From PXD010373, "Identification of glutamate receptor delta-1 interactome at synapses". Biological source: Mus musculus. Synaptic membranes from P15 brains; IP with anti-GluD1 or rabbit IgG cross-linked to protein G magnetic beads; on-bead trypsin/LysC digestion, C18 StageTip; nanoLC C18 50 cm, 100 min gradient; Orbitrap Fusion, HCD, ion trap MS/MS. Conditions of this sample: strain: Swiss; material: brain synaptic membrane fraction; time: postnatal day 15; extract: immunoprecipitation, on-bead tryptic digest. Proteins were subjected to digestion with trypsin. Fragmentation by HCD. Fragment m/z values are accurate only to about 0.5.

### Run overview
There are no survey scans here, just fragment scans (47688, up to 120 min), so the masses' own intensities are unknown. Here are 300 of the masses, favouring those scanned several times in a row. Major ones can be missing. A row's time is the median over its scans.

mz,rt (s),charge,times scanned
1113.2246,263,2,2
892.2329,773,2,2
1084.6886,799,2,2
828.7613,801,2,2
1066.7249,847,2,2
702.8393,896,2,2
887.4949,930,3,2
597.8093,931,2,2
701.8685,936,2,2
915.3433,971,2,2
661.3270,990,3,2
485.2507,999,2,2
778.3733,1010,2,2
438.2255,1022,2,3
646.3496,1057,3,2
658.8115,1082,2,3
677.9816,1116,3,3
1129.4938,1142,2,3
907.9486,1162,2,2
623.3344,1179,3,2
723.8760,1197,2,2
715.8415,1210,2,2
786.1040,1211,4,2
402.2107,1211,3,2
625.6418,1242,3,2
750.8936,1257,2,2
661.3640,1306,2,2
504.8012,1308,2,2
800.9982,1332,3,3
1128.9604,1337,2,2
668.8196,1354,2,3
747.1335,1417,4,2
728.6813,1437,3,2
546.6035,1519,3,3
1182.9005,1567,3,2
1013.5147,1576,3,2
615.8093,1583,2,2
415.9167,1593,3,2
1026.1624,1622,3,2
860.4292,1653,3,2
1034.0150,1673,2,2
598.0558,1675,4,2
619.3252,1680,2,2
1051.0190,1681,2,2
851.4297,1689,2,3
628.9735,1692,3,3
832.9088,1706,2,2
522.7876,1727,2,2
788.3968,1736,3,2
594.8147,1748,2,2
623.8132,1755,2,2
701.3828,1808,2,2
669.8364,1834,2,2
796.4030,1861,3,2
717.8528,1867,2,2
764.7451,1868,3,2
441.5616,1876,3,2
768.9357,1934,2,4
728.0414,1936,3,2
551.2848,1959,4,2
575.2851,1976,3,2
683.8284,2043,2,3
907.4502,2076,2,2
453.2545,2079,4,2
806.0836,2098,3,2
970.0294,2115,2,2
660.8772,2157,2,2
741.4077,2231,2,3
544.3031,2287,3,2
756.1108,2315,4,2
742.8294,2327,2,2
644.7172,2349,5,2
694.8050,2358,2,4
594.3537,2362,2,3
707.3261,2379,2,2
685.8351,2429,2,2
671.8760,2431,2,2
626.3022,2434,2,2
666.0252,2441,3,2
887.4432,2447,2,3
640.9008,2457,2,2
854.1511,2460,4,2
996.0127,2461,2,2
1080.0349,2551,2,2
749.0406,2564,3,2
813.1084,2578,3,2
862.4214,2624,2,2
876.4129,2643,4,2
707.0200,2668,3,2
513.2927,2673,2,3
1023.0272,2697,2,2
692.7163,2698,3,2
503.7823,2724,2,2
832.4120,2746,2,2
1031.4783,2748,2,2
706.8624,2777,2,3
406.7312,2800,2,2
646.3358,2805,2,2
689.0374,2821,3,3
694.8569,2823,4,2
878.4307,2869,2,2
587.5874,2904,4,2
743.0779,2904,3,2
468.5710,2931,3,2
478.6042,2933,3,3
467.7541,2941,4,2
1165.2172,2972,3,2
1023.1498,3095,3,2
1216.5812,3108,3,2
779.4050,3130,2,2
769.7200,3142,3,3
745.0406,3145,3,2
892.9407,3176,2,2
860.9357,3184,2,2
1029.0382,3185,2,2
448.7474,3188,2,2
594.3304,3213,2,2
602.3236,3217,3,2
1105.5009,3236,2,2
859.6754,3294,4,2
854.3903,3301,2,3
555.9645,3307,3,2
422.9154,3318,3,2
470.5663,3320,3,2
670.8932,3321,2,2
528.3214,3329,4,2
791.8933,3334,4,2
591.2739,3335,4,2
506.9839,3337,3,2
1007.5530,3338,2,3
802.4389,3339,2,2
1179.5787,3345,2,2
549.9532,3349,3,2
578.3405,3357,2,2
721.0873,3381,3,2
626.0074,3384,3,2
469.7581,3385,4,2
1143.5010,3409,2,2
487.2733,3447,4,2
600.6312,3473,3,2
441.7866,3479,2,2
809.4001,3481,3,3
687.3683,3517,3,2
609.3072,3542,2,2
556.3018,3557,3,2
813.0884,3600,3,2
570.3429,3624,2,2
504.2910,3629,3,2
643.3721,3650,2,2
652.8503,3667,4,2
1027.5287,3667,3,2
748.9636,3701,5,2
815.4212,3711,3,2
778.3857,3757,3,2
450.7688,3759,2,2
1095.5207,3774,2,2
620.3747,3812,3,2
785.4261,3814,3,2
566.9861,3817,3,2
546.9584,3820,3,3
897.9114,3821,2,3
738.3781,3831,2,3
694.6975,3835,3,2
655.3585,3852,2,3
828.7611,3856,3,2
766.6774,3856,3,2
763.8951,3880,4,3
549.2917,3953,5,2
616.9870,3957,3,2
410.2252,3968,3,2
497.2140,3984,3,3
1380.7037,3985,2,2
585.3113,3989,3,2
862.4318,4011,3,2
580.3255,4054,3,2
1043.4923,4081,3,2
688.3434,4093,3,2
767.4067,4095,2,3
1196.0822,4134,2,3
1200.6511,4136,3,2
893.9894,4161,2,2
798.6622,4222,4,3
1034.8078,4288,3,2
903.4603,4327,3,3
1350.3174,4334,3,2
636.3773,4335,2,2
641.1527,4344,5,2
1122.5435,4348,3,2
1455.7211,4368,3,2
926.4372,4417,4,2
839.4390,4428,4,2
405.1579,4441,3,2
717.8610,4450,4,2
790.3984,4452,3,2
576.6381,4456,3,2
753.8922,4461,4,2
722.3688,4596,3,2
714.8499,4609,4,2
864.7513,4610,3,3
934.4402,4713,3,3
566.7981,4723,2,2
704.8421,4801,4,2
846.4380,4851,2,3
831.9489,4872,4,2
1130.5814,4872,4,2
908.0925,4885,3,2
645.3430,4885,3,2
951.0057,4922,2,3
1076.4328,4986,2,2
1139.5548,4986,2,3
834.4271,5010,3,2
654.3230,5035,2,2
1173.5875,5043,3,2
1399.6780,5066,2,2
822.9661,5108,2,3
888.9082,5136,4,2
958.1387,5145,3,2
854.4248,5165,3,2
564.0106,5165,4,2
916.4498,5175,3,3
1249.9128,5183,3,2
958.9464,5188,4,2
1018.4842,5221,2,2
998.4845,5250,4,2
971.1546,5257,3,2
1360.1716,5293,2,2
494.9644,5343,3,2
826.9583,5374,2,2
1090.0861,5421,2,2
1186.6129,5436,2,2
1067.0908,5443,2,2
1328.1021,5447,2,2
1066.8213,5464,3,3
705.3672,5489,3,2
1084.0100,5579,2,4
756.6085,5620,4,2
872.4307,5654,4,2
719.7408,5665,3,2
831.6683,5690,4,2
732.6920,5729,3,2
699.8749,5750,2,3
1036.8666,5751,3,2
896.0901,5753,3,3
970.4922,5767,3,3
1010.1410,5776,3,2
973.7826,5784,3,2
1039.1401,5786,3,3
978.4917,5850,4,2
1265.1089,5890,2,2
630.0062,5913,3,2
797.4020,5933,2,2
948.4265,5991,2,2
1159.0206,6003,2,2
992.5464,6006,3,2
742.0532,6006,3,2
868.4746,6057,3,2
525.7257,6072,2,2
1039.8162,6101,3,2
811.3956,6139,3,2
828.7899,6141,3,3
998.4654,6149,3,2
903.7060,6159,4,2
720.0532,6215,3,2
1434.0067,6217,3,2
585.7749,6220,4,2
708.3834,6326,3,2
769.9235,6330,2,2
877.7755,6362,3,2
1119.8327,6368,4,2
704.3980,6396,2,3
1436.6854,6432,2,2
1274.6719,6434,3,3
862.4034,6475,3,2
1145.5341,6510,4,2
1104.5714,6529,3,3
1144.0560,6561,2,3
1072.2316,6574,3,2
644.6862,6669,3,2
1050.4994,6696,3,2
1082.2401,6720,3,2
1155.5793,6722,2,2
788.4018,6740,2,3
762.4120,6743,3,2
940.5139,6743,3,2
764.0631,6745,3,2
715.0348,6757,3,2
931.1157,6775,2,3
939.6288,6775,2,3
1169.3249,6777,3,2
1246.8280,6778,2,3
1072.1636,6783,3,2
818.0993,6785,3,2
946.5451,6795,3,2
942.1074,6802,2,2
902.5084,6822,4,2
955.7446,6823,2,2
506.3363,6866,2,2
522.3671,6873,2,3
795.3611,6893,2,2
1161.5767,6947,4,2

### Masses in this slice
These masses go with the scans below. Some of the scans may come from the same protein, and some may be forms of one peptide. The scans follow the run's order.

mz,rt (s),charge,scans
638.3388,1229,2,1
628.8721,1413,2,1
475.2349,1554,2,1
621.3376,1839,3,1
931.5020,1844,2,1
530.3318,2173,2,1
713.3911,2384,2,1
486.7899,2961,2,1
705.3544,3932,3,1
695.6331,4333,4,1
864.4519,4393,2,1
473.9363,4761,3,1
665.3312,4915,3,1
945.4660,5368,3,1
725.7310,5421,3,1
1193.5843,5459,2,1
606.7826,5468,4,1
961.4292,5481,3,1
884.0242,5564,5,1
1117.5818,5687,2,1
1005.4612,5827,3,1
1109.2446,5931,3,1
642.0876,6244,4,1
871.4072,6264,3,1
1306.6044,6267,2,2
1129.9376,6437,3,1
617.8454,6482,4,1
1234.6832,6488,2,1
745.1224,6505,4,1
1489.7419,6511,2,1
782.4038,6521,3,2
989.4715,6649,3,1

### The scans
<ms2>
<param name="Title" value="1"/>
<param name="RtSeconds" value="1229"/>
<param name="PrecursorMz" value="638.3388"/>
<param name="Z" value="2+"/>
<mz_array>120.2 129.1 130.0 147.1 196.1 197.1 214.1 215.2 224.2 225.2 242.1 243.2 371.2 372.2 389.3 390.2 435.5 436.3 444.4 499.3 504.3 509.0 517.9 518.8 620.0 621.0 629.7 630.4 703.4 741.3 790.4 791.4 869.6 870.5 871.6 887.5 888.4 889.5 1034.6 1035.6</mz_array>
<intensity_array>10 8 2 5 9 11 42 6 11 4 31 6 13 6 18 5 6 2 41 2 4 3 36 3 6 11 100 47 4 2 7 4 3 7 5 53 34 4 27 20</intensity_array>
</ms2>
Candidate sequences:
1. QIFPSAKDNQK: 0.99
Source protein: Glutamate receptor ionotropic, delta-1 (Grid1, Q61627)
Annotation: 147.1 = y1, 504.3 = y4, 703.4 = y6, 790.4 = y7, 887.5 = y8, 1034.6 = y9, 517.9 = y9++, 242.1 = b2, 129.1 = y1-H2O, 224.2 = b2-H2O, 214.1 = a2, 371.2 = b3-H2O or y3-H2O, 389.3 = y3 or b3, 444.4 = y8++ or b8++, 629.7 = parent-H2O++, 120.2 = imm(F), 791.4 = y7 M+1, 888.4 = y8 M+1, 1035.6 = y9 M+1

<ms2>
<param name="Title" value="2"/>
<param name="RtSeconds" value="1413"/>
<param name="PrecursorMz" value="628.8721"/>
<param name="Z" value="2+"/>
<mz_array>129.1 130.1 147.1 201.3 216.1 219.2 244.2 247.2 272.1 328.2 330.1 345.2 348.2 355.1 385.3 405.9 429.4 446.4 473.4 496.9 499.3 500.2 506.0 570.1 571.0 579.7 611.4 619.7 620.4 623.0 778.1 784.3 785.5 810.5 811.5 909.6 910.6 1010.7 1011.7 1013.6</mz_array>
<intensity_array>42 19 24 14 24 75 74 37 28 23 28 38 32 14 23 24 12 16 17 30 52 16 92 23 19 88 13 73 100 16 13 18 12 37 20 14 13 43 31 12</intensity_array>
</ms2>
Candidate sequences:
1. VFTVSHIKTPK: 0.99
Source protein: Synaptic vesicle glycoprotein 2B (Sv2b, Q8BG39)
Annotation: 147.1 = y1, 244.2 = y2, 345.2 = y3, 473.4 = y4, 810.5 = y7, 405.9 = y7++, 909.6 = y8, 1010.7 = y9, 506.0 = y9++, 579.7 = y10++, 247.2 = b2, 348.2 = b3, 1013.6 = b9, 129.1 = y1-H2O, 328.2 = y3-NH3, 446.4 = y8-H2O++, 496.9 = y9-H2O++, 330.1 = b3-H2O, 429.4 = b4-H2O, 219.2 = a2, 619.7 = parent-H2O++, 811.5 = y7 M+1, 1011.7 = y9 M+1

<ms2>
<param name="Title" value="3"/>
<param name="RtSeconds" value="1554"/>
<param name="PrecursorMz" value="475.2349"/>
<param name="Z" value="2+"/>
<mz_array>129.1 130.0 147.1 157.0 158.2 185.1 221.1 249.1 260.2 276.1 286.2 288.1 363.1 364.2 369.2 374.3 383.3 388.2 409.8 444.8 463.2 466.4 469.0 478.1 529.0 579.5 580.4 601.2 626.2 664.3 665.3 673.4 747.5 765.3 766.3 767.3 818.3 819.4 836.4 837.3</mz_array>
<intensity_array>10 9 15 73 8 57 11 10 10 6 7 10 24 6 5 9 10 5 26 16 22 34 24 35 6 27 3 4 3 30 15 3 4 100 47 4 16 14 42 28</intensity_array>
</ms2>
Candidate sequences:
1. LATWDSEK: 0.99
Source protein: Glutamate receptor ionotropic, delta-1 (Grid1, Q61627)
Annotation: 147.1 = y1, 276.1 = y2, 363.1 = y3, 478.1 = y4, 664.3 = y5, 765.3 = y6, 383.3 = y6++, 836.4 = y7, 185.1 = b2, 286.2 = b3, 129.1 = y1-H2O, 374.3 = y6-H2O++, 818.3 = y7-H2O, 409.8 = y7-H2O++, 157.0 = a2, 466.4 = parent-H2O++, 364.2 = y3 M+1, 665.3 = y5 M+1, 766.3 = y6 M+1, 837.3 = y7 M+1

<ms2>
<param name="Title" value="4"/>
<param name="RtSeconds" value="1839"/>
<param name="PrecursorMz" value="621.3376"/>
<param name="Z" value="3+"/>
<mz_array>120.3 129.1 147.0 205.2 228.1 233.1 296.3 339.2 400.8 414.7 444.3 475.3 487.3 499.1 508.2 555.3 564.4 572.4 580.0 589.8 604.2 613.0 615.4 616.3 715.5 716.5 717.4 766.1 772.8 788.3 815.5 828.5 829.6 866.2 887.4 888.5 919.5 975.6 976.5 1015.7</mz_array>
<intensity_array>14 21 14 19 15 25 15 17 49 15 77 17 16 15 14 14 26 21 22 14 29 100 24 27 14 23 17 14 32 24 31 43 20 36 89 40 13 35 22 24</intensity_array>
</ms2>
Relative to scan 1, this peptide measures about 586.33 Da heavier. Shared peaks include that scan's y1 and y8. Moved by the same mass: that scan's b2 to 828.5 (b7 here).
Candidate sequences:
1. MTVVRQIFPSAKDNQK: 0.99
Source protein: Glutamate receptor ionotropic, delta-1 (Grid1, Q61627)
Annotation: 147.0 = y1, 887.4 = y8, 444.3 = y8++, 716.5 = y12++, 766.1 = y13++, 815.5 = y14++, 866.2 = y15++, 233.1 = b2, 715.5 = b6, 828.5 = b7, 414.7 = b7++, 975.6 = b8, 129.1 = y1-H2O, 487.3 = y4-NH3, 205.2 = a2, 120.3 = imm(F), 829.6 = b7 M+1, 888.5 = y8 M+1, 976.5 = b8 M+1

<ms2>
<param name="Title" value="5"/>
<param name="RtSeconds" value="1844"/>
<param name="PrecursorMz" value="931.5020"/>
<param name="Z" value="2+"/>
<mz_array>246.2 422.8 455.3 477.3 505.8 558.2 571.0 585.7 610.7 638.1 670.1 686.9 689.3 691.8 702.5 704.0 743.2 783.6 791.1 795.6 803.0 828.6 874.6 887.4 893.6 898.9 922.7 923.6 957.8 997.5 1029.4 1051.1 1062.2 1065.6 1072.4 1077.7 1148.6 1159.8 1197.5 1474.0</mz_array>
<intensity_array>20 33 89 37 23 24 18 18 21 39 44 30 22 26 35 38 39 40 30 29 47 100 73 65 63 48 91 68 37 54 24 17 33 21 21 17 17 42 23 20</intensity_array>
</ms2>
Candidate sequences:
1. MTVVRQIFPSAKDNQK: 0.90
Source protein: Glutamate receptor ionotropic, delta-1 (Grid1, Q61627)
Annotation: 887.4 = y8, 828.6 = b7, 1072.4 = b9, 1159.8 = b10, 1474.0 = b13, 922.7 = parent-H2O++

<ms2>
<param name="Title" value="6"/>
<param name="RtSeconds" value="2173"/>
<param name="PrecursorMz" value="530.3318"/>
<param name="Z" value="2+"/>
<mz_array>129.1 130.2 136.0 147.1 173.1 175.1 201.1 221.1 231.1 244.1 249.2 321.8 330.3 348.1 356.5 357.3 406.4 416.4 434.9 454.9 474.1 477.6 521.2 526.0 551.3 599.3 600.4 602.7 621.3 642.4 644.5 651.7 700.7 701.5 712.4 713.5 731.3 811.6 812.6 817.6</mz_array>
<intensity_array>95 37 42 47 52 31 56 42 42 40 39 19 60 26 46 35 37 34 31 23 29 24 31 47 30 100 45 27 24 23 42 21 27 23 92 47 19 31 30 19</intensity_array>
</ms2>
Candidate sequences:
1. FTVLGGKLPK: 0.99
Source protein: ATP-dependent zinc metalloprotease YME1L1 (Yme1l1, O88967)
Annotation: 147.1 = y1, 244.1 = y2, 599.3 = y6, 712.4 = y7, 811.6 = y8, 406.4 = y8++, 249.2 = b2, 348.1 = b3, 231.1 = b2-H2O, 330.3 = b3-H2O, 221.1 = a2, 521.2 = parent-H2O++, 600.4 = y6 M+1, 713.5 = y7 M+1

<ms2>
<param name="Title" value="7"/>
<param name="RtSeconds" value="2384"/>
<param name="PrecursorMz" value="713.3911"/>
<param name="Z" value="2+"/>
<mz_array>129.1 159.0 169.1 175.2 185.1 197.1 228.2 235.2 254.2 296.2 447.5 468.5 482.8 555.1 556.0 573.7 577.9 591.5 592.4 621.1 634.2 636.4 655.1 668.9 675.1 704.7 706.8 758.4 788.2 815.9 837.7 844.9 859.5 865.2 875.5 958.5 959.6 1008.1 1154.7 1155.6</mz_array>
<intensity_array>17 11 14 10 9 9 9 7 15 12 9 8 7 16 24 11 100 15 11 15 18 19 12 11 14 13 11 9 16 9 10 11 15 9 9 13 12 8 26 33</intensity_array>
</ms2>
Candidate sequences:
1. ASIPVVTYYERK: 0.90
Source protein: Adenylate kinase isoenzyme 5 (Ak5, Q920P5)
Annotation: 758.4 = y5, 859.5 = y6, 958.5 = y7, 1154.7 = y9, 577.9 = y9++, 159.0 = b2, 468.5 = b5, 129.1 = y1-H2O, 254.2 = b3-H2O, 704.7 = parent-H2O++

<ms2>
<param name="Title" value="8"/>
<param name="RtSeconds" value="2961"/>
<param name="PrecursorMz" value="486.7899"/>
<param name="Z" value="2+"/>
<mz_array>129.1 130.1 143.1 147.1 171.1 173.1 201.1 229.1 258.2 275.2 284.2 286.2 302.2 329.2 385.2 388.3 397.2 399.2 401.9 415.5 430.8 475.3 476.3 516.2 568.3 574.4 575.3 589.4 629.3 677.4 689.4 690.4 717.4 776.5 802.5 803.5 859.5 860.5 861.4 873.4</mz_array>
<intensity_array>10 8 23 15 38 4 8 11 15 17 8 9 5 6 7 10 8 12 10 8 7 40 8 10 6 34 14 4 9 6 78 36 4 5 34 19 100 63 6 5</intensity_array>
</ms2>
Candidate sequences:
1. LGLDVSLQK: 0.99
Source protein: Glutamate receptor ionotropic, delta-1 (Grid1, Q61627)
Annotation: 147.1 = y1, 275.2 = y2, 388.3 = y3, 475.3 = y4, 574.4 = y5, 689.4 = y6, 802.5 = y7, 401.9 = y7++, 859.5 = y8, 171.1 = b2, 284.2 = b3, 399.2 = b4, 129.1 = y1-H2O, 258.2 = y2-NH3, 229.1 = y4-H2O++, 568.3 = b6-NH3, 143.1 = a2, 476.3 = y4 M+1, 575.3 = y5 M+1, 690.4 = y6 M+1, 803.5 = y7 M+1, 860.5 = y8 M+1

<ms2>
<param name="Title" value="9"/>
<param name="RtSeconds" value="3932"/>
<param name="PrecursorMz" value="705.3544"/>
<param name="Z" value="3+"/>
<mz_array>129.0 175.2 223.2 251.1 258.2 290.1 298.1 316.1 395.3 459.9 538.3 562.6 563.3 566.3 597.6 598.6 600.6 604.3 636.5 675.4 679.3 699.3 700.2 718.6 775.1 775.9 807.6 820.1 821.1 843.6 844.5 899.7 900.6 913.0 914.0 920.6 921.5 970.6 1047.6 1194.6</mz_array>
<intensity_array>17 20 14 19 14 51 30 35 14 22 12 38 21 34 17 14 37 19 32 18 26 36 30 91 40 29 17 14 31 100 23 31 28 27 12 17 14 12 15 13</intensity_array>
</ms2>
Candidate sequences:
1. DSIIHIGAIFEENAAKDDR: 0.99
Source protein: Glutamate receptor ionotropic, delta-1 (Grid1, Q61627)
Annotation: 175.2 = y1, 290.1 = y2, 604.3 = y5, 675.4 = y6, 459.9 = y8++, 1047.6 = y9, 1194.6 = y10, 597.6 = y10++, 718.6 = y13++, 775.1 = y14++, 843.6 = y15++, 562.6 = y15+++, 899.7 = y16++, 600.6 = y16+++, 316.1 = b3, 566.3 = b5, 679.3 = b6, 807.6 = b8, 920.6 = b9, 913.0 = b17++, 970.6 = b18++, 298.1 = b3-H2O, 538.3 = a5, 395.3 = y7++ or b8-H2O++, 699.3 = parent-H2O+++

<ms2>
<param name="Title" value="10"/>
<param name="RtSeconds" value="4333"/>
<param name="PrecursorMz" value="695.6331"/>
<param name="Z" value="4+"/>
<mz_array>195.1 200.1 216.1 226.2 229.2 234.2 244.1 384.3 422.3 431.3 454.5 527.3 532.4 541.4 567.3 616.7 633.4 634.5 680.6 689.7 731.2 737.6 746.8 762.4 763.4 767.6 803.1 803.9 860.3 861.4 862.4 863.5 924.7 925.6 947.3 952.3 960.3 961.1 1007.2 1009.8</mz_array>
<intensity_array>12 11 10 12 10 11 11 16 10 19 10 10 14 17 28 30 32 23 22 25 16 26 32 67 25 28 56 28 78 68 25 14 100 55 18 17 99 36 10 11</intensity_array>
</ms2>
Candidate sequences:
1. RAILLLSPQGAHSFINEAVETNLASK: 0.99
Source protein: Glutamate receptor ionotropic, delta-1 (Grid1, Q61627)
Annotation: 234.2 = y2, 532.4 = y5, 633.4 = y6, 762.4 = y7, 431.3 = y8++, 1007.2 = y19++, 454.5 = b4, 567.3 = b5, 680.6 = b6, 767.6 = b7, 384.3 = b7++, 746.8 = b14++, 803.1 = b15++, 860.3 = b16++, 924.7 = b17++, 960.3 = b18++, 1009.8 = b19++, 216.1 = y2-H2O, 737.6 = b14-H2O++, 200.1 = a2, 763.4 = y7 M+1

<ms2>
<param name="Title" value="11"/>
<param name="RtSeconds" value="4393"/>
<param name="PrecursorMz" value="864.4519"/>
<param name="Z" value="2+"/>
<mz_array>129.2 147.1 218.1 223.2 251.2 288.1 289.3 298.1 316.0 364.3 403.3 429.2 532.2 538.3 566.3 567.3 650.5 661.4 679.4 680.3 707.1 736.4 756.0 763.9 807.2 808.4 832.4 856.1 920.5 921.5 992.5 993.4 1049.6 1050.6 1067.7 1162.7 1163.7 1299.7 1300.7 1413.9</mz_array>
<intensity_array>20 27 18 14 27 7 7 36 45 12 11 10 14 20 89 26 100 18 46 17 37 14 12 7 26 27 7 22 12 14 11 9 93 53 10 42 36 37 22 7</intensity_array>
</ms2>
Relative to scan 9, this peptide measures about 386.15 Da lighter. Shared peaks include scan 9's b3, b5, b6 and b9. Moved by the same mass, divided by the ion's charge: that scan's y5 to 218.1 (y2 here), y6 to 289.3 (y3 here), y10 to 808.4 (y7 here), y15++ to 650.5 (y12++ here), y16++ to 707.1 (y13++ here).
Candidate sequences:
1. DSIIHIGAIFEENAAK: 0.99
Source protein: Glutamate receptor ionotropic, delta-1 (Grid1, Q61627)
Annotation: 147.1 = y1, 218.1 = y2, 289.3 = y3, 403.3 = y4, 532.2 = y5, 808.4 = y7, 921.5 = y8, 992.5 = y9, 1049.6 = y10, 1162.7 = y11, 1299.7 = y12, 650.5 = y12++, 707.1 = y13++, 763.9 = y14++, 316.0 = b3, 429.2 = b4, 566.3 = b5, 679.4 = b6, 736.4 = b7, 920.5 = b9, 1067.7 = b10, 756.0 = b14++, 129.2 = y1-H2O, 298.1 = b3-H2O, 288.1 = a3, 538.3 = a5, 661.4 = y6 or b6-H2O, 807.2 = y15++ or b8, 567.3 = b5 M+1, 680.3 = b6 M+1, 993.4 = y9 M+1, 1050.6 = y10 M+1, 1163.7 = y11 M+1, 1300.7 = y12 M+1

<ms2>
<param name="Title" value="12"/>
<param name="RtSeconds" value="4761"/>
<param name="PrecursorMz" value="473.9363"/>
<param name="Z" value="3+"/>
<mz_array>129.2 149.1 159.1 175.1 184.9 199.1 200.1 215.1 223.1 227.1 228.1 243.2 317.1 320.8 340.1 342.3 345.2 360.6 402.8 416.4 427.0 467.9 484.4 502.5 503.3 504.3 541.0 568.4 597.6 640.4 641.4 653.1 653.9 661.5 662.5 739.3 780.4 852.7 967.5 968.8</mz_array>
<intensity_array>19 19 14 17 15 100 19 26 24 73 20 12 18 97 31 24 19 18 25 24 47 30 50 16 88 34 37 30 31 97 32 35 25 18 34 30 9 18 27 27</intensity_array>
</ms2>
Candidate sequences:
1. PEILDLVHSALGR: 0.99
Source protein: Glutamate receptor ionotropic, delta-1 (Grid1, Q61627)
Annotation: 175.1 = y1, 345.2 = y3, 416.4 = y4, 503.3 = y5, 640.4 = y6, 320.8 = y6++, 739.3 = y7, 852.7 = y8, 427.0 = y8++, 967.5 = y9, 484.4 = y9++, 541.0 = y10++, 597.6 = y11++, 227.1 = b2, 340.1 = b3, 568.4 = b5, 780.4 = b7, 215.1 = y2-NH3, 199.1 = a2, 504.3 = y5 M+1, 641.4 = y6 M+1

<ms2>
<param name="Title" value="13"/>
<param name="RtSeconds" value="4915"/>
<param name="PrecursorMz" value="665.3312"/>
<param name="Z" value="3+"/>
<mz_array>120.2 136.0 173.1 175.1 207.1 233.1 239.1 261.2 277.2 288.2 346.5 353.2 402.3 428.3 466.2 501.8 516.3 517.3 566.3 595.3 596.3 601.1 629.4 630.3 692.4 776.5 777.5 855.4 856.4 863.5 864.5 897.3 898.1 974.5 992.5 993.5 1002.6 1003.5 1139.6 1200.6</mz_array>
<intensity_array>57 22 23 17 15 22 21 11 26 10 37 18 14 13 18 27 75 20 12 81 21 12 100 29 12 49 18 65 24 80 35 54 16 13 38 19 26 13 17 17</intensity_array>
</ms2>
Candidate sequences:
1. THNLEPYFESFINNLR: 0.99
Source protein: Keratin, type II cytoskeletal 1 (KRT1, P04264, Homo sapiens) (or a close relative), a common contaminant
Annotation: 175.1 = y1, 288.2 = y2, 402.3 = y3, 516.3 = y4, 629.4 = y5, 776.5 = y6, 863.5 = y7, 992.5 = y8, 1139.6 = y9, 239.1 = b2, 353.2 = b3, 466.2 = b4, 595.3 = b5, 692.4 = b6, 346.5 = b6++, 855.4 = b7, 428.3 = b7++, 1002.6 = b8, 501.8 = b8++, 566.3 = b9++, 1200.6 = b10-H2O, 974.5 = y8-H2O or a8, 136.0 = imm(Y), 517.3 = y4 M+1, 596.3 = b5 M+1, 630.3 = y5 M+1, 777.5 = y6 M+1, 856.4 = b7 M+1, 864.5 = y7 M+1, 993.5 = y8 M+1, 1003.5 = b8 M+1

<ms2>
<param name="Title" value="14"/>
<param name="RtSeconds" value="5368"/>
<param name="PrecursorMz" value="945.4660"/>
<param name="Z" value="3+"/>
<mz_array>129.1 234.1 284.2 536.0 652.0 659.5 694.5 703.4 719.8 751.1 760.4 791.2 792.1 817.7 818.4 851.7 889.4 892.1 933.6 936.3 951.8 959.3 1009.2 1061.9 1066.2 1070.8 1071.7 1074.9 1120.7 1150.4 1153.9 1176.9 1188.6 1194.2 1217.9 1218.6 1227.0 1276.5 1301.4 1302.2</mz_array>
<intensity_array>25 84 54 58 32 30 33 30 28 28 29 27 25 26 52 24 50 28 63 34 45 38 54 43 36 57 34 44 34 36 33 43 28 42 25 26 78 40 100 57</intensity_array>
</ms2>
Candidate sequences:
1. GLIVTFDADRDEDAVFHDISVAVDSK: 0.90
Source protein: Adenylate kinase isoenzyme 5 (Ak5, Q920P5)
Annotation: 234.1 = y2, 818.4 = y8, 933.6 = y9, 694.5 = y13++, 1227.0 = y22++, 1276.5 = y23++, 284.2 = b3, 817.7 = b8, 951.8 = b17++, 1009.2 = b18++, 1194.2 = b22++, 1301.4 = b24++, 129.1 = y1-H2O, 751.1 = b14-H2O++, 1217.9 = y11 or y22-H2O++

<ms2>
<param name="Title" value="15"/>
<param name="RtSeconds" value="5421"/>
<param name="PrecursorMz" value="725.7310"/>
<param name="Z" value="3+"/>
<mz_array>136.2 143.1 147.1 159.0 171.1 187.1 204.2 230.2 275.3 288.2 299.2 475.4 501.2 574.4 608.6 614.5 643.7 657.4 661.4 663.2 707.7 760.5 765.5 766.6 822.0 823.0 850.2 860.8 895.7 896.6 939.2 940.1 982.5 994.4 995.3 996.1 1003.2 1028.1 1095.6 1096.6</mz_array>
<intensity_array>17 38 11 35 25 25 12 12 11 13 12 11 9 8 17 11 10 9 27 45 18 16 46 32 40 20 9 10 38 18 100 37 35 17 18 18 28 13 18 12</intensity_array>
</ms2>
Compared with scan 8, this peptide measures about 1202.61 Da heavier. Recurring here: scan 8's y1, y2, y4 and y5. Moved by the same mass, divided by the ion's charge: that scan's y7++ to 1003.2 (y18++ here).
Candidate sequences:
1. GLQSFLDQASRLGLDVSLQK: 0.99
Source protein: Glutamate receptor ionotropic, delta-1 (Grid1, Q61627)
Annotation: 147.1 = y1, 275.3 = y2, 475.4 = y4, 574.4 = y5, 608.6 = y11++, 643.7 = y12++, 765.5 = y14++, 822.0 = y15++, 895.7 = y16++, 939.2 = y17++, 1003.2 = y18++, 171.1 = b2, 299.2 = b3, 143.1 = a2

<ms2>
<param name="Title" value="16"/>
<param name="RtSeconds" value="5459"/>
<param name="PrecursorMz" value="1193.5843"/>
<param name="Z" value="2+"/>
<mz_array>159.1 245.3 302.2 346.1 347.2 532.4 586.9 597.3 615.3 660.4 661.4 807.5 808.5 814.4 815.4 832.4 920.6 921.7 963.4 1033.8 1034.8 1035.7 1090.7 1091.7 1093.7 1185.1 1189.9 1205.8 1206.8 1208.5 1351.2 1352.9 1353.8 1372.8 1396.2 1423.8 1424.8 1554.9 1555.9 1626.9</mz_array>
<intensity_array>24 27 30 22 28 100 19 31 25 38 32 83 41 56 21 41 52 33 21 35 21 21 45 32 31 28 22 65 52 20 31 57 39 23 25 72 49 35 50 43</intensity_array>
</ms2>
Candidate sequences:
1. SVDETTQAMAFDGIIFQGQSLK: 0.99
Source protein: Splicing factor U2AF 65 kDa subunit (U2af2, P26369)
Annotation: 347.2 = y3, 532.4 = y5, 660.4 = y6, 807.5 = y7, 920.6 = y8, 1033.8 = y9, 1090.7 = y10, 1205.8 = y11, 1352.9 = y12, 1423.8 = y13, 1554.9 = y14, 302.2 = b3, 832.4 = b8, 963.4 = b9, 615.3 = b6-H2O, 814.4 = b8-H2O, 159.1 = a2, 808.5 = y7 M+1, 921.7 = y8 M+1, 1034.8 = y9 M+1, 1091.7 = y10 M+1, 1206.8 = y11 M+1, 1353.8 = y12 M+1, 1424.8 = y13 M+1

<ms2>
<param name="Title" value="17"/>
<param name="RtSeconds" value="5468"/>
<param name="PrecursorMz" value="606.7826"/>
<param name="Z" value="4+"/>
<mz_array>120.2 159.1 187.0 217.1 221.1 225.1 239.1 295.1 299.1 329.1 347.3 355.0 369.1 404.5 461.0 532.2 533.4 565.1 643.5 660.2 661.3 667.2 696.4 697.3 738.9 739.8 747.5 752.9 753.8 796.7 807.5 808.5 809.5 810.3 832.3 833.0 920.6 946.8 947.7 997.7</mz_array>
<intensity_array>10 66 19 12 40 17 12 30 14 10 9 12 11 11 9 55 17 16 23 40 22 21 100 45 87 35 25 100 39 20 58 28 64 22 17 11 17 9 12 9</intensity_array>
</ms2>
Candidate sequences:
1. SVDETTQAMAFDGIIFQGQSLK with a calcium ion in place of two protons (+37.947 Da); the site is not settled: 0.40
2. other: 0.60
Source protein: Splicing factor U2AF 65 kDa subunit (U2af2, P26369), if the peptide is right
Annotation: 347.3 = y3, 660.2 = y6, 807.5 = y7, 404.5 = y7++, 920.6 = y8, 461.0 = y8++, 796.7 = y14++, 997.7 = y18++, 187.0 = b2, 752.9 = b14++, 809.5 = b15++, 329.1 = y3-H2O, 159.1 = a2, 532.2 = y5 or b5, 832.3 = b8 or y15++, 946.8 = b17++ or y17++, 120.2 = imm(F), 661.3 = y6 M+1, 808.5 = y7 M+1

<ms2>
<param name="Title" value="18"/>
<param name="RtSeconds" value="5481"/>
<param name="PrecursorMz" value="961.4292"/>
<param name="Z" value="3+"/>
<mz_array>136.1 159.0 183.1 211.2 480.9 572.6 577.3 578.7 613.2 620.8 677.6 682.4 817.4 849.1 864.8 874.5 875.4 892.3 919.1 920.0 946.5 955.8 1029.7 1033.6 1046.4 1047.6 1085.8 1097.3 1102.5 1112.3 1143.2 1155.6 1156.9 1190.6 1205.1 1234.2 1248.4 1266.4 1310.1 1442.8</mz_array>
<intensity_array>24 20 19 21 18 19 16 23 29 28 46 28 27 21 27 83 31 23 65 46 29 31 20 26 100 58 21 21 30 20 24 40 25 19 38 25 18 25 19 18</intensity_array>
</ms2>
Candidate sequences:
1. WRGGDDDEDPPLSGDDPLAGGFGFSFR: 0.90
Source protein: Adenylate cyclase type 5 (Adcy5, P84309)
Annotation: 817.4 = y7, 874.5 = y8, 1155.6 = y11, 1442.8 = y14, 919.1 = y18++, 1046.4 = b9, 572.6 = b10++, 620.8 = b11++, 677.6 = b12++, 864.8 = b16++, 1033.6 = b20++, 955.8 = parent-H2O+++, 159.0 = imm(W), 875.4 = y8 M+1, 1047.6 = b9 M+1

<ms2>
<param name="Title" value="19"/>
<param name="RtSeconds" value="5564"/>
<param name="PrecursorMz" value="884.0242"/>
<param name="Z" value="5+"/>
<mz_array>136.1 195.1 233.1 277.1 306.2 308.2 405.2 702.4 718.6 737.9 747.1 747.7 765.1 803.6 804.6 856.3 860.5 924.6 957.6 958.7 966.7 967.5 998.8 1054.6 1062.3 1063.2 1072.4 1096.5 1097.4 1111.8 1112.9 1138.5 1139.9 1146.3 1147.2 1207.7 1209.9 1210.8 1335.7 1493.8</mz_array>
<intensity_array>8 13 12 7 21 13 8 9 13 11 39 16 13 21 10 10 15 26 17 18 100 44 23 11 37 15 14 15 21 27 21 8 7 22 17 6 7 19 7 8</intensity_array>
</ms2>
Candidate sequences:
1. GHITGLTGVMEFREDSSNPYVQFEILGTTYSETFGKDMR selected as M+3: 0.85
2. other: 0.15
Source protein: Glutamate receptor ionotropic, delta-1 (Grid1, Q61627)
Annotation: 306.2 = y2, 718.6 = y12++, 747.1 = y13++, 803.6 = y14++, 924.6 = y16++, 1062.3 = y18++, 1111.8 = y19++, 1335.7 = y35+++, 195.1 = b2, 308.2 = b3, 765.1 = b14++, 966.7 = b18++, 1146.3 = b21++, 1209.9 = b22++, 856.3 = b23+++, 1096.5 = b11 or b20++, 136.1 = imm(Y)

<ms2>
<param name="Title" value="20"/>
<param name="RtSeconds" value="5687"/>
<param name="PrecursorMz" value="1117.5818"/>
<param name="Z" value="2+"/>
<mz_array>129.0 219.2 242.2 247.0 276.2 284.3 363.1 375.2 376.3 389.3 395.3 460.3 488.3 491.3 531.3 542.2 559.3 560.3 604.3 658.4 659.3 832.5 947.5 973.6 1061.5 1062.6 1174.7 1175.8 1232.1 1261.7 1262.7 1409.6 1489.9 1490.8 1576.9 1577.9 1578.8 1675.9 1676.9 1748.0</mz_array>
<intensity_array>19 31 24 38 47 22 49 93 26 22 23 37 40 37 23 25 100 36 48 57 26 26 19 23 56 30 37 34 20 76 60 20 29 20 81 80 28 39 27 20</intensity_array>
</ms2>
Candidate sequences:
1. VFQLAVSDLSLNDDILQSEK: 0.99
Source protein: Glutamate receptor ionotropic, delta-1 (Grid1, Q61627)
Annotation: 276.2 = y2, 363.1 = y3, 491.3 = y4, 604.3 = y5, 832.5 = y7, 947.5 = y8, 1061.5 = y9, 1174.7 = y10, 1261.7 = y11, 1489.9 = y13, 1576.9 = y14, 1675.9 = y15, 247.0 = b2, 375.2 = b3, 488.3 = b4, 559.3 = b5, 658.4 = b6, 973.6 = b9, 129.0 = y1-H2O, 542.2 = b5-NH3, 219.2 = a2, 460.3 = a4, 531.3 = a5, 376.3 = b3 M+1, 560.3 = b5 M+1, 659.3 = b6 M+1, 1062.6 = y9 M+1, 1175.8 = y10 M+1, 1262.7 = y11 M+1, 1490.8 = y13 M+1, 1577.9 = y14 M+1, 1676.9 = y15 M+1

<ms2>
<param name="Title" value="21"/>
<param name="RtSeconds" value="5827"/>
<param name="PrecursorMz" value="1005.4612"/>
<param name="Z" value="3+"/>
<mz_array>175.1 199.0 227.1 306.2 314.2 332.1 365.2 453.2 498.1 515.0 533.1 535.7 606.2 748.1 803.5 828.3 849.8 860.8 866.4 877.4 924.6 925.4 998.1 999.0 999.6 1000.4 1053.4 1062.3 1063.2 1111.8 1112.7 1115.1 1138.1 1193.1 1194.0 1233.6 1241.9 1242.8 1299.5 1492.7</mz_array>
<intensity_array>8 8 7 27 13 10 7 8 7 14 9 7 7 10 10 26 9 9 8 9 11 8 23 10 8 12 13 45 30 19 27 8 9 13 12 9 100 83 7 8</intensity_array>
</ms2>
Candidate sequences:
1. EDSSNPYVQFEILGTTYSETFGKDMR: 0.99
Source protein: Glutamate receptor ionotropic, delta-1 (Grid1, Q61627)
Annotation: 175.1 = y1, 306.2 = y2, 606.2 = y5, 535.7 = y9++, 1492.7 = y13, 803.5 = y14++, 924.6 = y16++, 998.1 = y17++, 1062.3 = y18++, 1111.8 = y19++, 1193.1 = y20++, 1241.9 = y21++, 828.3 = y21+++, 866.4 = y22+++, 332.1 = b3, 533.1 = b5, 227.1 = b2-H2O, 314.2 = b3-H2O, 1233.6 = y10 or b22++, 999.6 = parent-H2O+++

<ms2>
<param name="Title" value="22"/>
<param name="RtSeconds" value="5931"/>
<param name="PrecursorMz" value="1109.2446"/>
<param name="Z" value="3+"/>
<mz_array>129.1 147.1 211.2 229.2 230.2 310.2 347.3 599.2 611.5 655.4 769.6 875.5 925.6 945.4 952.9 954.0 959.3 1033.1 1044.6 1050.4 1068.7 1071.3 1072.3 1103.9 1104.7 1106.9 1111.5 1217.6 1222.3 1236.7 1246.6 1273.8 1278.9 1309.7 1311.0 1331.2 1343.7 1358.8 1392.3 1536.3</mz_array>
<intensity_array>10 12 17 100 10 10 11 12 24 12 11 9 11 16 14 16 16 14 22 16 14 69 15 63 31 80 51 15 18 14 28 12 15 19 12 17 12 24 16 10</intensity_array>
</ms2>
Candidate sequences:
1. DDRVFQLAVSDLSLNDDILQSEKITYSIK: 0.90
Source protein: Glutamate receptor ionotropic, delta-1 (Grid1, Q61627)
Annotation: 147.1 = y1, 347.3 = y3, 611.5 = y5, 1068.7 = y9, 1309.7 = y11, 655.4 = y11++, 769.6 = y13++, 1071.3 = y28+++, 945.4 = b8, 1044.6 = b9, 1246.6 = b11, 952.9 = b17++, 129.1 = y1-H2O, 1217.6 = y22-H2O++

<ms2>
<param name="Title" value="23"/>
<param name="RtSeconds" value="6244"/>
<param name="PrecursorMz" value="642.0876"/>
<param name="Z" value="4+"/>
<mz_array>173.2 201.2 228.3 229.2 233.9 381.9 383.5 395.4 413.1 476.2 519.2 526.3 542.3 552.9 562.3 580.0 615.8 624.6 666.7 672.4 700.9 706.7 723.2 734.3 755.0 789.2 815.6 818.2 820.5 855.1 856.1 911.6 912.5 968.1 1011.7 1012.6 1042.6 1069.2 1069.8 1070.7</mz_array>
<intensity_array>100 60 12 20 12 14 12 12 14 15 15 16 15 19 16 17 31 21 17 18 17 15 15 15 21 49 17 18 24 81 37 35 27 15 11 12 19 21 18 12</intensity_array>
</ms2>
Candidate sequences:
1. SLDLDSIIAEVKAQYEDIAQ(+0.98)KSK: 0.55
2. SLDLDSIIAEVKAQ(+0.98)YEDIAQKSK: 0.25
3. other: 0.20
The doubt is over which residue is modified.
Source protein: Keratin, type II cytoskeletal 1 (KRT1, P04264, Homo sapiens) (or a close relative), a common contaminant
Annotation for the first candidate: 233.9 = y2, 562.3 = y5, 755.0 = y13++, 855.1 = y15++, 911.6 = y16++, 968.1 = y17++, 1011.7 = y18++, 1069.2 = y19++, 789.2 = y21+++, 201.2 = b2, 526.3 = b5-H2O, 173.2 = a2

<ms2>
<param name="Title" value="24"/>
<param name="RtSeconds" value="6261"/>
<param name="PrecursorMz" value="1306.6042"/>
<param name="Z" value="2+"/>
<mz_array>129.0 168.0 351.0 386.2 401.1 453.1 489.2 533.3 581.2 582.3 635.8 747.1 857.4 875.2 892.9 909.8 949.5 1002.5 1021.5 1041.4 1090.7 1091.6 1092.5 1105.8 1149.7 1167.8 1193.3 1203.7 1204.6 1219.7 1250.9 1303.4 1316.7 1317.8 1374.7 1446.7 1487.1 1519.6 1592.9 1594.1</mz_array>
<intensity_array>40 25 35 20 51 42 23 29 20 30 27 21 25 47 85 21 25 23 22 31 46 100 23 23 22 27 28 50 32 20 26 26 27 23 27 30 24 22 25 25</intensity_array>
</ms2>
Candidate sequences:
1. EDSSNPYVQFEILGTTYSETFGK: 0.90
Source protein: Glutamate receptor ionotropic, delta-1 (Grid1, Q61627)
Annotation: 351.0 = y3, 581.2 = y5, 1090.7 = y10, 1203.7 = y11, 1316.7 = y12, 1592.9 = y14, 533.3 = b5, 1167.8 = b10, 129.0 = y1-H2O, 401.1 = b4-H2O, 1002.5 = b9-H2O, 1149.7 = b10-H2O, 1204.6 = y11 M+1, 1317.8 = y12 M+1

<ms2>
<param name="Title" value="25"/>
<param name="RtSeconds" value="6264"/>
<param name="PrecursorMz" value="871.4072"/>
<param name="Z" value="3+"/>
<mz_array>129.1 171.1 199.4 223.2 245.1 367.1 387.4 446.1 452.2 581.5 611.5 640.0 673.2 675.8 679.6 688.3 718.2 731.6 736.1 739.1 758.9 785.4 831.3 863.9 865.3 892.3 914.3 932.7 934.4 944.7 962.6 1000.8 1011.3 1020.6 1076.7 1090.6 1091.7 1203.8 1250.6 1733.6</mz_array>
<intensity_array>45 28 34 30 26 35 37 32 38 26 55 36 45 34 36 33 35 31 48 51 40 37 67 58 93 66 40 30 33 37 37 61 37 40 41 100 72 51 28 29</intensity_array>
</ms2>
Same neutral mass as scan 24, at another charge and at about the same time. Recurring here: that scan's y5, y10 and y11.
Candidate sequences:
1. EDSSNPYVQFEILGTTYSETFGK: 0.90
Source protein: Glutamate receptor ionotropic, delta-1 (Grid1, Q61627)
Annotation: 452.2 = y4, 581.5 = y5, 831.3 = y7, 932.7 = y8, 1090.6 = y10, 1203.8 = y11, 245.1 = b2, 892.3 = b8, 1020.6 = b9, 129.1 = y1-H2O, 640.0 = b11-H2O++, 1091.7 = y10 M+1

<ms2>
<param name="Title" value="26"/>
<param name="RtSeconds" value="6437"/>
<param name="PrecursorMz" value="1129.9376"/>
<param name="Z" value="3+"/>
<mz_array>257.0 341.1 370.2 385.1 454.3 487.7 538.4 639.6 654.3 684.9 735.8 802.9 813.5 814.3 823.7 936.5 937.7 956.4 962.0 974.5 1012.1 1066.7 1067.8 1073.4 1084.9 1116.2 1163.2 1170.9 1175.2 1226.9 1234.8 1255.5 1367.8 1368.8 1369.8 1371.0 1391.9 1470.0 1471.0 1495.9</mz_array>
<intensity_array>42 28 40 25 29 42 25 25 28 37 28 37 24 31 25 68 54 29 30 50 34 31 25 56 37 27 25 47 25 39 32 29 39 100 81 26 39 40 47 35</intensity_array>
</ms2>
Candidate sequences:
1. AGQIPATALLPTMTPDGLAVTPTPVPVVGSQMTR: 0.90
Source protein: Splicing factor U2AF 65 kDa subunit (U2af2, P26369)
Annotation: 974.5 = y9, 487.7 = y9++, 1073.4 = y10, 1170.9 = y11, 1368.8 = y13, 684.9 = y13++, 1470.0 = y14, 735.8 = y14++, 1226.9 = y24++, 257.0 = b3, 370.2 = b4, 538.4 = b6, 823.7 = b9, 936.5 = b10, 956.4 = y9-H2O, 1369.8 = y13 M+1

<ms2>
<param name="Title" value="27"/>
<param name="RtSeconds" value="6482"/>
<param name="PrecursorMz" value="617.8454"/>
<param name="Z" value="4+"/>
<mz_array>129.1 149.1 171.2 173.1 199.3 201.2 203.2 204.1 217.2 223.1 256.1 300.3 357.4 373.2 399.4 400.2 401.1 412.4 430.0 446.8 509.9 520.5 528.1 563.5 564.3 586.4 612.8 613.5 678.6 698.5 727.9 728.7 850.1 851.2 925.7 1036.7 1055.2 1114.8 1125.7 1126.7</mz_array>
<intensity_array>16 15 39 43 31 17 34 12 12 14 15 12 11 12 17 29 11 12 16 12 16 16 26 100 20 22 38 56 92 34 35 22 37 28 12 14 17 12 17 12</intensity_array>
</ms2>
Candidate sequences:
1. VVTVLEEPFVMVAENILGQPKR: 0.99
Source protein: Glutamate receptor ionotropic, delta-1 (Grid1, Q61627)
Annotation: 400.2 = y3, 698.5 = y6, 925.7 = y8, 528.1 = y9++, 1125.7 = y10, 563.5 = y10++, 678.6 = y12++, 727.9 = y13++, 850.1 = y15++, 199.3 = b2, 300.3 = b3, 399.4 = b4, 1036.7 = y9-H2O, 171.2 = a2, 401.1 = y3 M+1, 1126.7 = y10 M+1

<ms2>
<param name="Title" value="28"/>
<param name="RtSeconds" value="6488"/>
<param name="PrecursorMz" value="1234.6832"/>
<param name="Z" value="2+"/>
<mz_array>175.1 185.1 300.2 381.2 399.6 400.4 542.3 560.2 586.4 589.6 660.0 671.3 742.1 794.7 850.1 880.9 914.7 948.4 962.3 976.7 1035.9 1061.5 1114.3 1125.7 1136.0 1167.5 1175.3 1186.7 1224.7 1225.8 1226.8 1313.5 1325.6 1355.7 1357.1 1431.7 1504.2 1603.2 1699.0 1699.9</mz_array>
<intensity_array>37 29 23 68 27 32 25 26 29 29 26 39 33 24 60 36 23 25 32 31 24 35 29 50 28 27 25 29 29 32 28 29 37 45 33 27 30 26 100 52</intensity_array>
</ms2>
The same neutral mass as scan 27, at another charge and at about the same time. Recurring here: scan 27's b3, y3, y10 and y15++.
Candidate sequences:
1. VVTVLEEPFVMVAENILGQPKR: 0.90
Source protein: Glutamate receptor ionotropic, delta-1 (Grid1, Q61627)
Annotation: 175.1 = y1, 400.4 = y3, 1125.7 = y10, 1224.7 = y11, 1355.7 = y12, 1699.0 = y15, 850.1 = y15++, 914.7 = y16++, 1035.9 = y18++, 1136.0 = y20++, 300.2 = b3, 381.2 = b4-H2O, 1225.8 = parent-H2O++, 1699.9 = y15 M+1

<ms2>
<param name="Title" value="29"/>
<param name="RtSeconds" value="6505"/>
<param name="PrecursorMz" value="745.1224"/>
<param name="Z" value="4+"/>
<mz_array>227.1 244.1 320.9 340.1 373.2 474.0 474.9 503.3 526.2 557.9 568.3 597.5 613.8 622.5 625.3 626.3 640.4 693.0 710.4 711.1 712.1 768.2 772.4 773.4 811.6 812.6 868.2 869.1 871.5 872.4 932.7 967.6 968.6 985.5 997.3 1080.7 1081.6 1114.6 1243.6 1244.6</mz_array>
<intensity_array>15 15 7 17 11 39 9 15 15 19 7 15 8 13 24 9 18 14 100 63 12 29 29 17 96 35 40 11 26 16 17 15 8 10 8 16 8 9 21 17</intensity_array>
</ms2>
Compared with scan 12, the neutral mass is about 1557.67 Da heavier. Recurring here: that scan's y5, y6, y6++, y9 and y11++.
Candidate sequences:
1. DSHWVFVNEEISDPEILDLVHSALGR: 0.99
Source protein: Glutamate receptor ionotropic, delta-1 (Grid1, Q61627)
Annotation: 503.3 = y5, 640.4 = y6, 320.9 = y6++, 967.6 = y9, 1080.7 = y10, 597.5 = y11++, 710.4 = y13++, 474.0 = y13+++, 768.2 = y14++, 811.6 = y15++, 868.2 = y16++, 932.7 = y17++, 340.1 = b3, 526.2 = b4, 625.3 = b5, 772.4 = b6, 871.5 = b7, 985.5 = b8, 1114.6 = b9, 557.9 = b9++, 1243.6 = b10, 997.3 = y18++ or b17-H2O++, 626.3 = b5 M+1, 773.4 = b6 M+1, 872.4 = b7 M+1, 968.6 = y9 M+1, 1081.6 = y10 M+1, 1244.6 = b10 M+1

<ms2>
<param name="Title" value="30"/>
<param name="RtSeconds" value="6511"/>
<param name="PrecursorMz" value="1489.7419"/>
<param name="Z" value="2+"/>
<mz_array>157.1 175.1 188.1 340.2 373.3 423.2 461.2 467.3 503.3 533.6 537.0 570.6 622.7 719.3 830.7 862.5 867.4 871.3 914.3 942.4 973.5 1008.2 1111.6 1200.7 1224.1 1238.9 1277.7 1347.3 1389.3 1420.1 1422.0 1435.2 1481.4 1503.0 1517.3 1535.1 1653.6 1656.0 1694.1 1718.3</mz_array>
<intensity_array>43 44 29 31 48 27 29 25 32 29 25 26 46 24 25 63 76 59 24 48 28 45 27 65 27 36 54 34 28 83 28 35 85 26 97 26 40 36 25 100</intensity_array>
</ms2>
Candidate sequences:
1. DSHWVFVNEEISDPEILDLVHSALGR selected as M+1: 0.40
2. other: 0.60
Source protein: Glutamate receptor ionotropic, delta-1 (Grid1, Q61627), if the peptide is right
Annotation: 503.3 = y5, 1420.1 = y13, 1535.1 = y14, 340.2 = b3, 871.3 = b7, 157.1 = y1-H2O, 175.1 = y1 or a2

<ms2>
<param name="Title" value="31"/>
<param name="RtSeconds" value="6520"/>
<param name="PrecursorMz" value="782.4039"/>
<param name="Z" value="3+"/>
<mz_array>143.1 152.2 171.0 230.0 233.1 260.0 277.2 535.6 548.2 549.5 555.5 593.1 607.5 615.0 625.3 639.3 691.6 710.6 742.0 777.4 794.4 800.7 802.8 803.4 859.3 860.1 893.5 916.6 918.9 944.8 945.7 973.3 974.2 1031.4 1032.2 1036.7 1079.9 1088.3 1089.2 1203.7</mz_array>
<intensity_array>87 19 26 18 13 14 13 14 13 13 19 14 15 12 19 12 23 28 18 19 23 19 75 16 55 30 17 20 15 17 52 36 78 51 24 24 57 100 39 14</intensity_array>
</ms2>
Candidate sequences:
1. GINDGGDLPEELLRNLYESIK: 0.99
Source protein: Cytohesin-1 (Cyth1, Q9QX11)
Annotation: 260.0 = y2, 639.3 = y5, 625.3 = y10++, 802.8 = y13++, 535.6 = y13+++, 859.3 = y14++, 916.6 = y15++, 944.8 = y16++, 973.3 = y17++, 1031.4 = y18++, 1088.3 = y19++, 171.0 = b2, 549.5 = b11++, 143.1 = a2

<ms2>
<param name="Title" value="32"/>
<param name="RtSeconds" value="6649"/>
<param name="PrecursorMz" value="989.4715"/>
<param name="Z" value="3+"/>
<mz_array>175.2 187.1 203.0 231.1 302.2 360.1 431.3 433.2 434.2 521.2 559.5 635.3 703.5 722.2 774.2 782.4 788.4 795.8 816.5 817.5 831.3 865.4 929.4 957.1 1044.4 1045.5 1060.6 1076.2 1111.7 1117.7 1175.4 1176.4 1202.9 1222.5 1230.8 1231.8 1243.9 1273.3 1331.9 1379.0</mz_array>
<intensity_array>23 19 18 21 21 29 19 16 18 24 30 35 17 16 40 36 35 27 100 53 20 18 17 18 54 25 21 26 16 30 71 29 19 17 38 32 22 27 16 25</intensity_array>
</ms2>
Candidate sequences:
1. RLYVGNIPFGITEEAMMDFFNAQM(+15.99)R: 0.99
Source protein: Splicing factor U2AF 65 kDa subunit (U2af2, P26369)
Annotation: 175.2 = y1, 521.2 = y4, 635.3 = y5, 782.4 = y6, 929.4 = y7, 1044.4 = y8, 1175.4 = y9, 1076.2 = y18++, 703.5 = b6, 816.5 = b7, 1060.6 = b9, 1117.7 = b10, 559.5 = b10++, 1230.8 = b11, 1331.9 = b12, 795.8 = b14++, 831.3 = b15++, 722.2 = b13-H2O++, 433.2 = y3-NH3 or b3, 817.5 = b7 M+1, 1045.5 = y8 M+1, 1176.4 = y9 M+1, 1231.8 = b11 M+1

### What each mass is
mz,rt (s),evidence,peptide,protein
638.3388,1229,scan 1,QIFPSAKDNQK,Grid1
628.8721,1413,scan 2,VFTVSHIKTPK,Sv2b
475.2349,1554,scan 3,LATWDSEK,Grid1
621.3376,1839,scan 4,MTVVRQIFPSAKDNQK,Grid1
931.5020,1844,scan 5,MTVVRQIFPSAKDNQK,Grid1
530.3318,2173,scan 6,FTVLGGKLPK,Yme1l1
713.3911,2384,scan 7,ASIPVVTYYERK,Ak5
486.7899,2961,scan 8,LGLDVSLQK,Grid1
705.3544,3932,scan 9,DSIIHIGAIFEENAAKDDR,Grid1
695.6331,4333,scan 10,RAILLLSPQGAHSFINEAVETNLASK,Grid1
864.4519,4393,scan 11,DSIIHIGAIFEENAAK,Grid1
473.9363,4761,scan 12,PEILDLVHSALGR,Grid1
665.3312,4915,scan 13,THNLEPYFESFINNLR,"KRT1 of Homo sapiens (or a close relative), a contaminant"
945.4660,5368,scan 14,GLIVTFDADRDEDAVFHDISVAVDSK,Ak5
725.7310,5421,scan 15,GLQSFLDQASRLGLDVSLQK,Grid1
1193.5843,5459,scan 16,SVDETTQAMAFDGIIFQGQSLK,U2af2
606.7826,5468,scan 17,"SVDETTQAMAFDGIIFQGQSLK and a calcium ion in place of two protons (+37.947 Da), position not fixed by the fragments (only a guess)","U2af2, if the peptide is right"
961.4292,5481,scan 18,WRGGDDDEDPPLSGDDPLAGGFGFSFR,Adcy5
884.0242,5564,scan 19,GHITGLTGVMEFREDSSNPYVQFEILGTTYSETFGKDMR selected as M+3,Grid1
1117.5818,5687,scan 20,VFQLAVSDLSLNDDILQSEK,Grid1
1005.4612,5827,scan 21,EDSSNPYVQFEILGTTYSETFGKDMR,Grid1
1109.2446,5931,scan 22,DDRVFQLAVSDLSLNDDILQSEKITYSIK,Grid1
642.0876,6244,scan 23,SLDLDSIIAEVKAQYEDIAQ(+0.98)KSK (site uncertain),"KRT1 of Homo sapiens (or a close relative), a contaminant"
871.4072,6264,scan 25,EDSSNPYVQFEILGTTYSETFGK,Grid1
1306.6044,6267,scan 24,EDSSNPYVQFEILGTTYSETFGK,Grid1
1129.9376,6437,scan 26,AGQIPATALLPTMTPDGLAVTPTPVPVVGSQMTR,U2af2
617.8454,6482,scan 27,VVTVLEEPFVMVAENILGQPKR,Grid1
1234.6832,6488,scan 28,VVTVLEEPFVMVAENILGQPKR,Grid1
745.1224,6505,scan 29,DSHWVFVNEEISDPEILDLVHSALGR,Grid1
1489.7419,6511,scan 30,DSHWVFVNEEISDPEILDLVHSALGR selected as M+1 (only a guess),"Grid1, if the peptide is right"
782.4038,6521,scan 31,GINDGGDLPEELLRNLYESIK,Cyth1
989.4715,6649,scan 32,RLYVGNIPFGITEEAMMDFFNAQM(+15.99)R,U2af2

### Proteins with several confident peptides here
- Scans 1, 3, 4, 5, 8, 9, 10, 11, 12, 15, 19, 20, 21, 22, 24, 25, 27, 28 and 29: 16 peptides of Glutamate receptor ionotropic, delta-1 (Grid1, Q61627). These scans cover residues 21-65, 177-196, 226-293, 372-410, 412-419 and 441-462 of its 1009 residues. Scan 30 may belong here too.
- Scans 7 and 14: 2 peptides of Adenylate kinase isoenzyme 5 (Ak5, Q920P5). These scans cover residues 293-318 and 524-535 of its 562 residues.
- Scans 13 and 23: 2 peptides of Keratin, type II cytoskeletal 1 (KRT1, P04264, Homo sapiens), a common contaminant. These scans cover residues 224-239 and 344-366 of its 644 residues.
- Scans 16, 26 and 32: 3 peptides of Splicing factor U2AF 65 kDa subunit (U2af2, P26369). These scans cover residues 113-146, 150-174 and 204-225 of its 475 residues. Scan 17 may belong here too.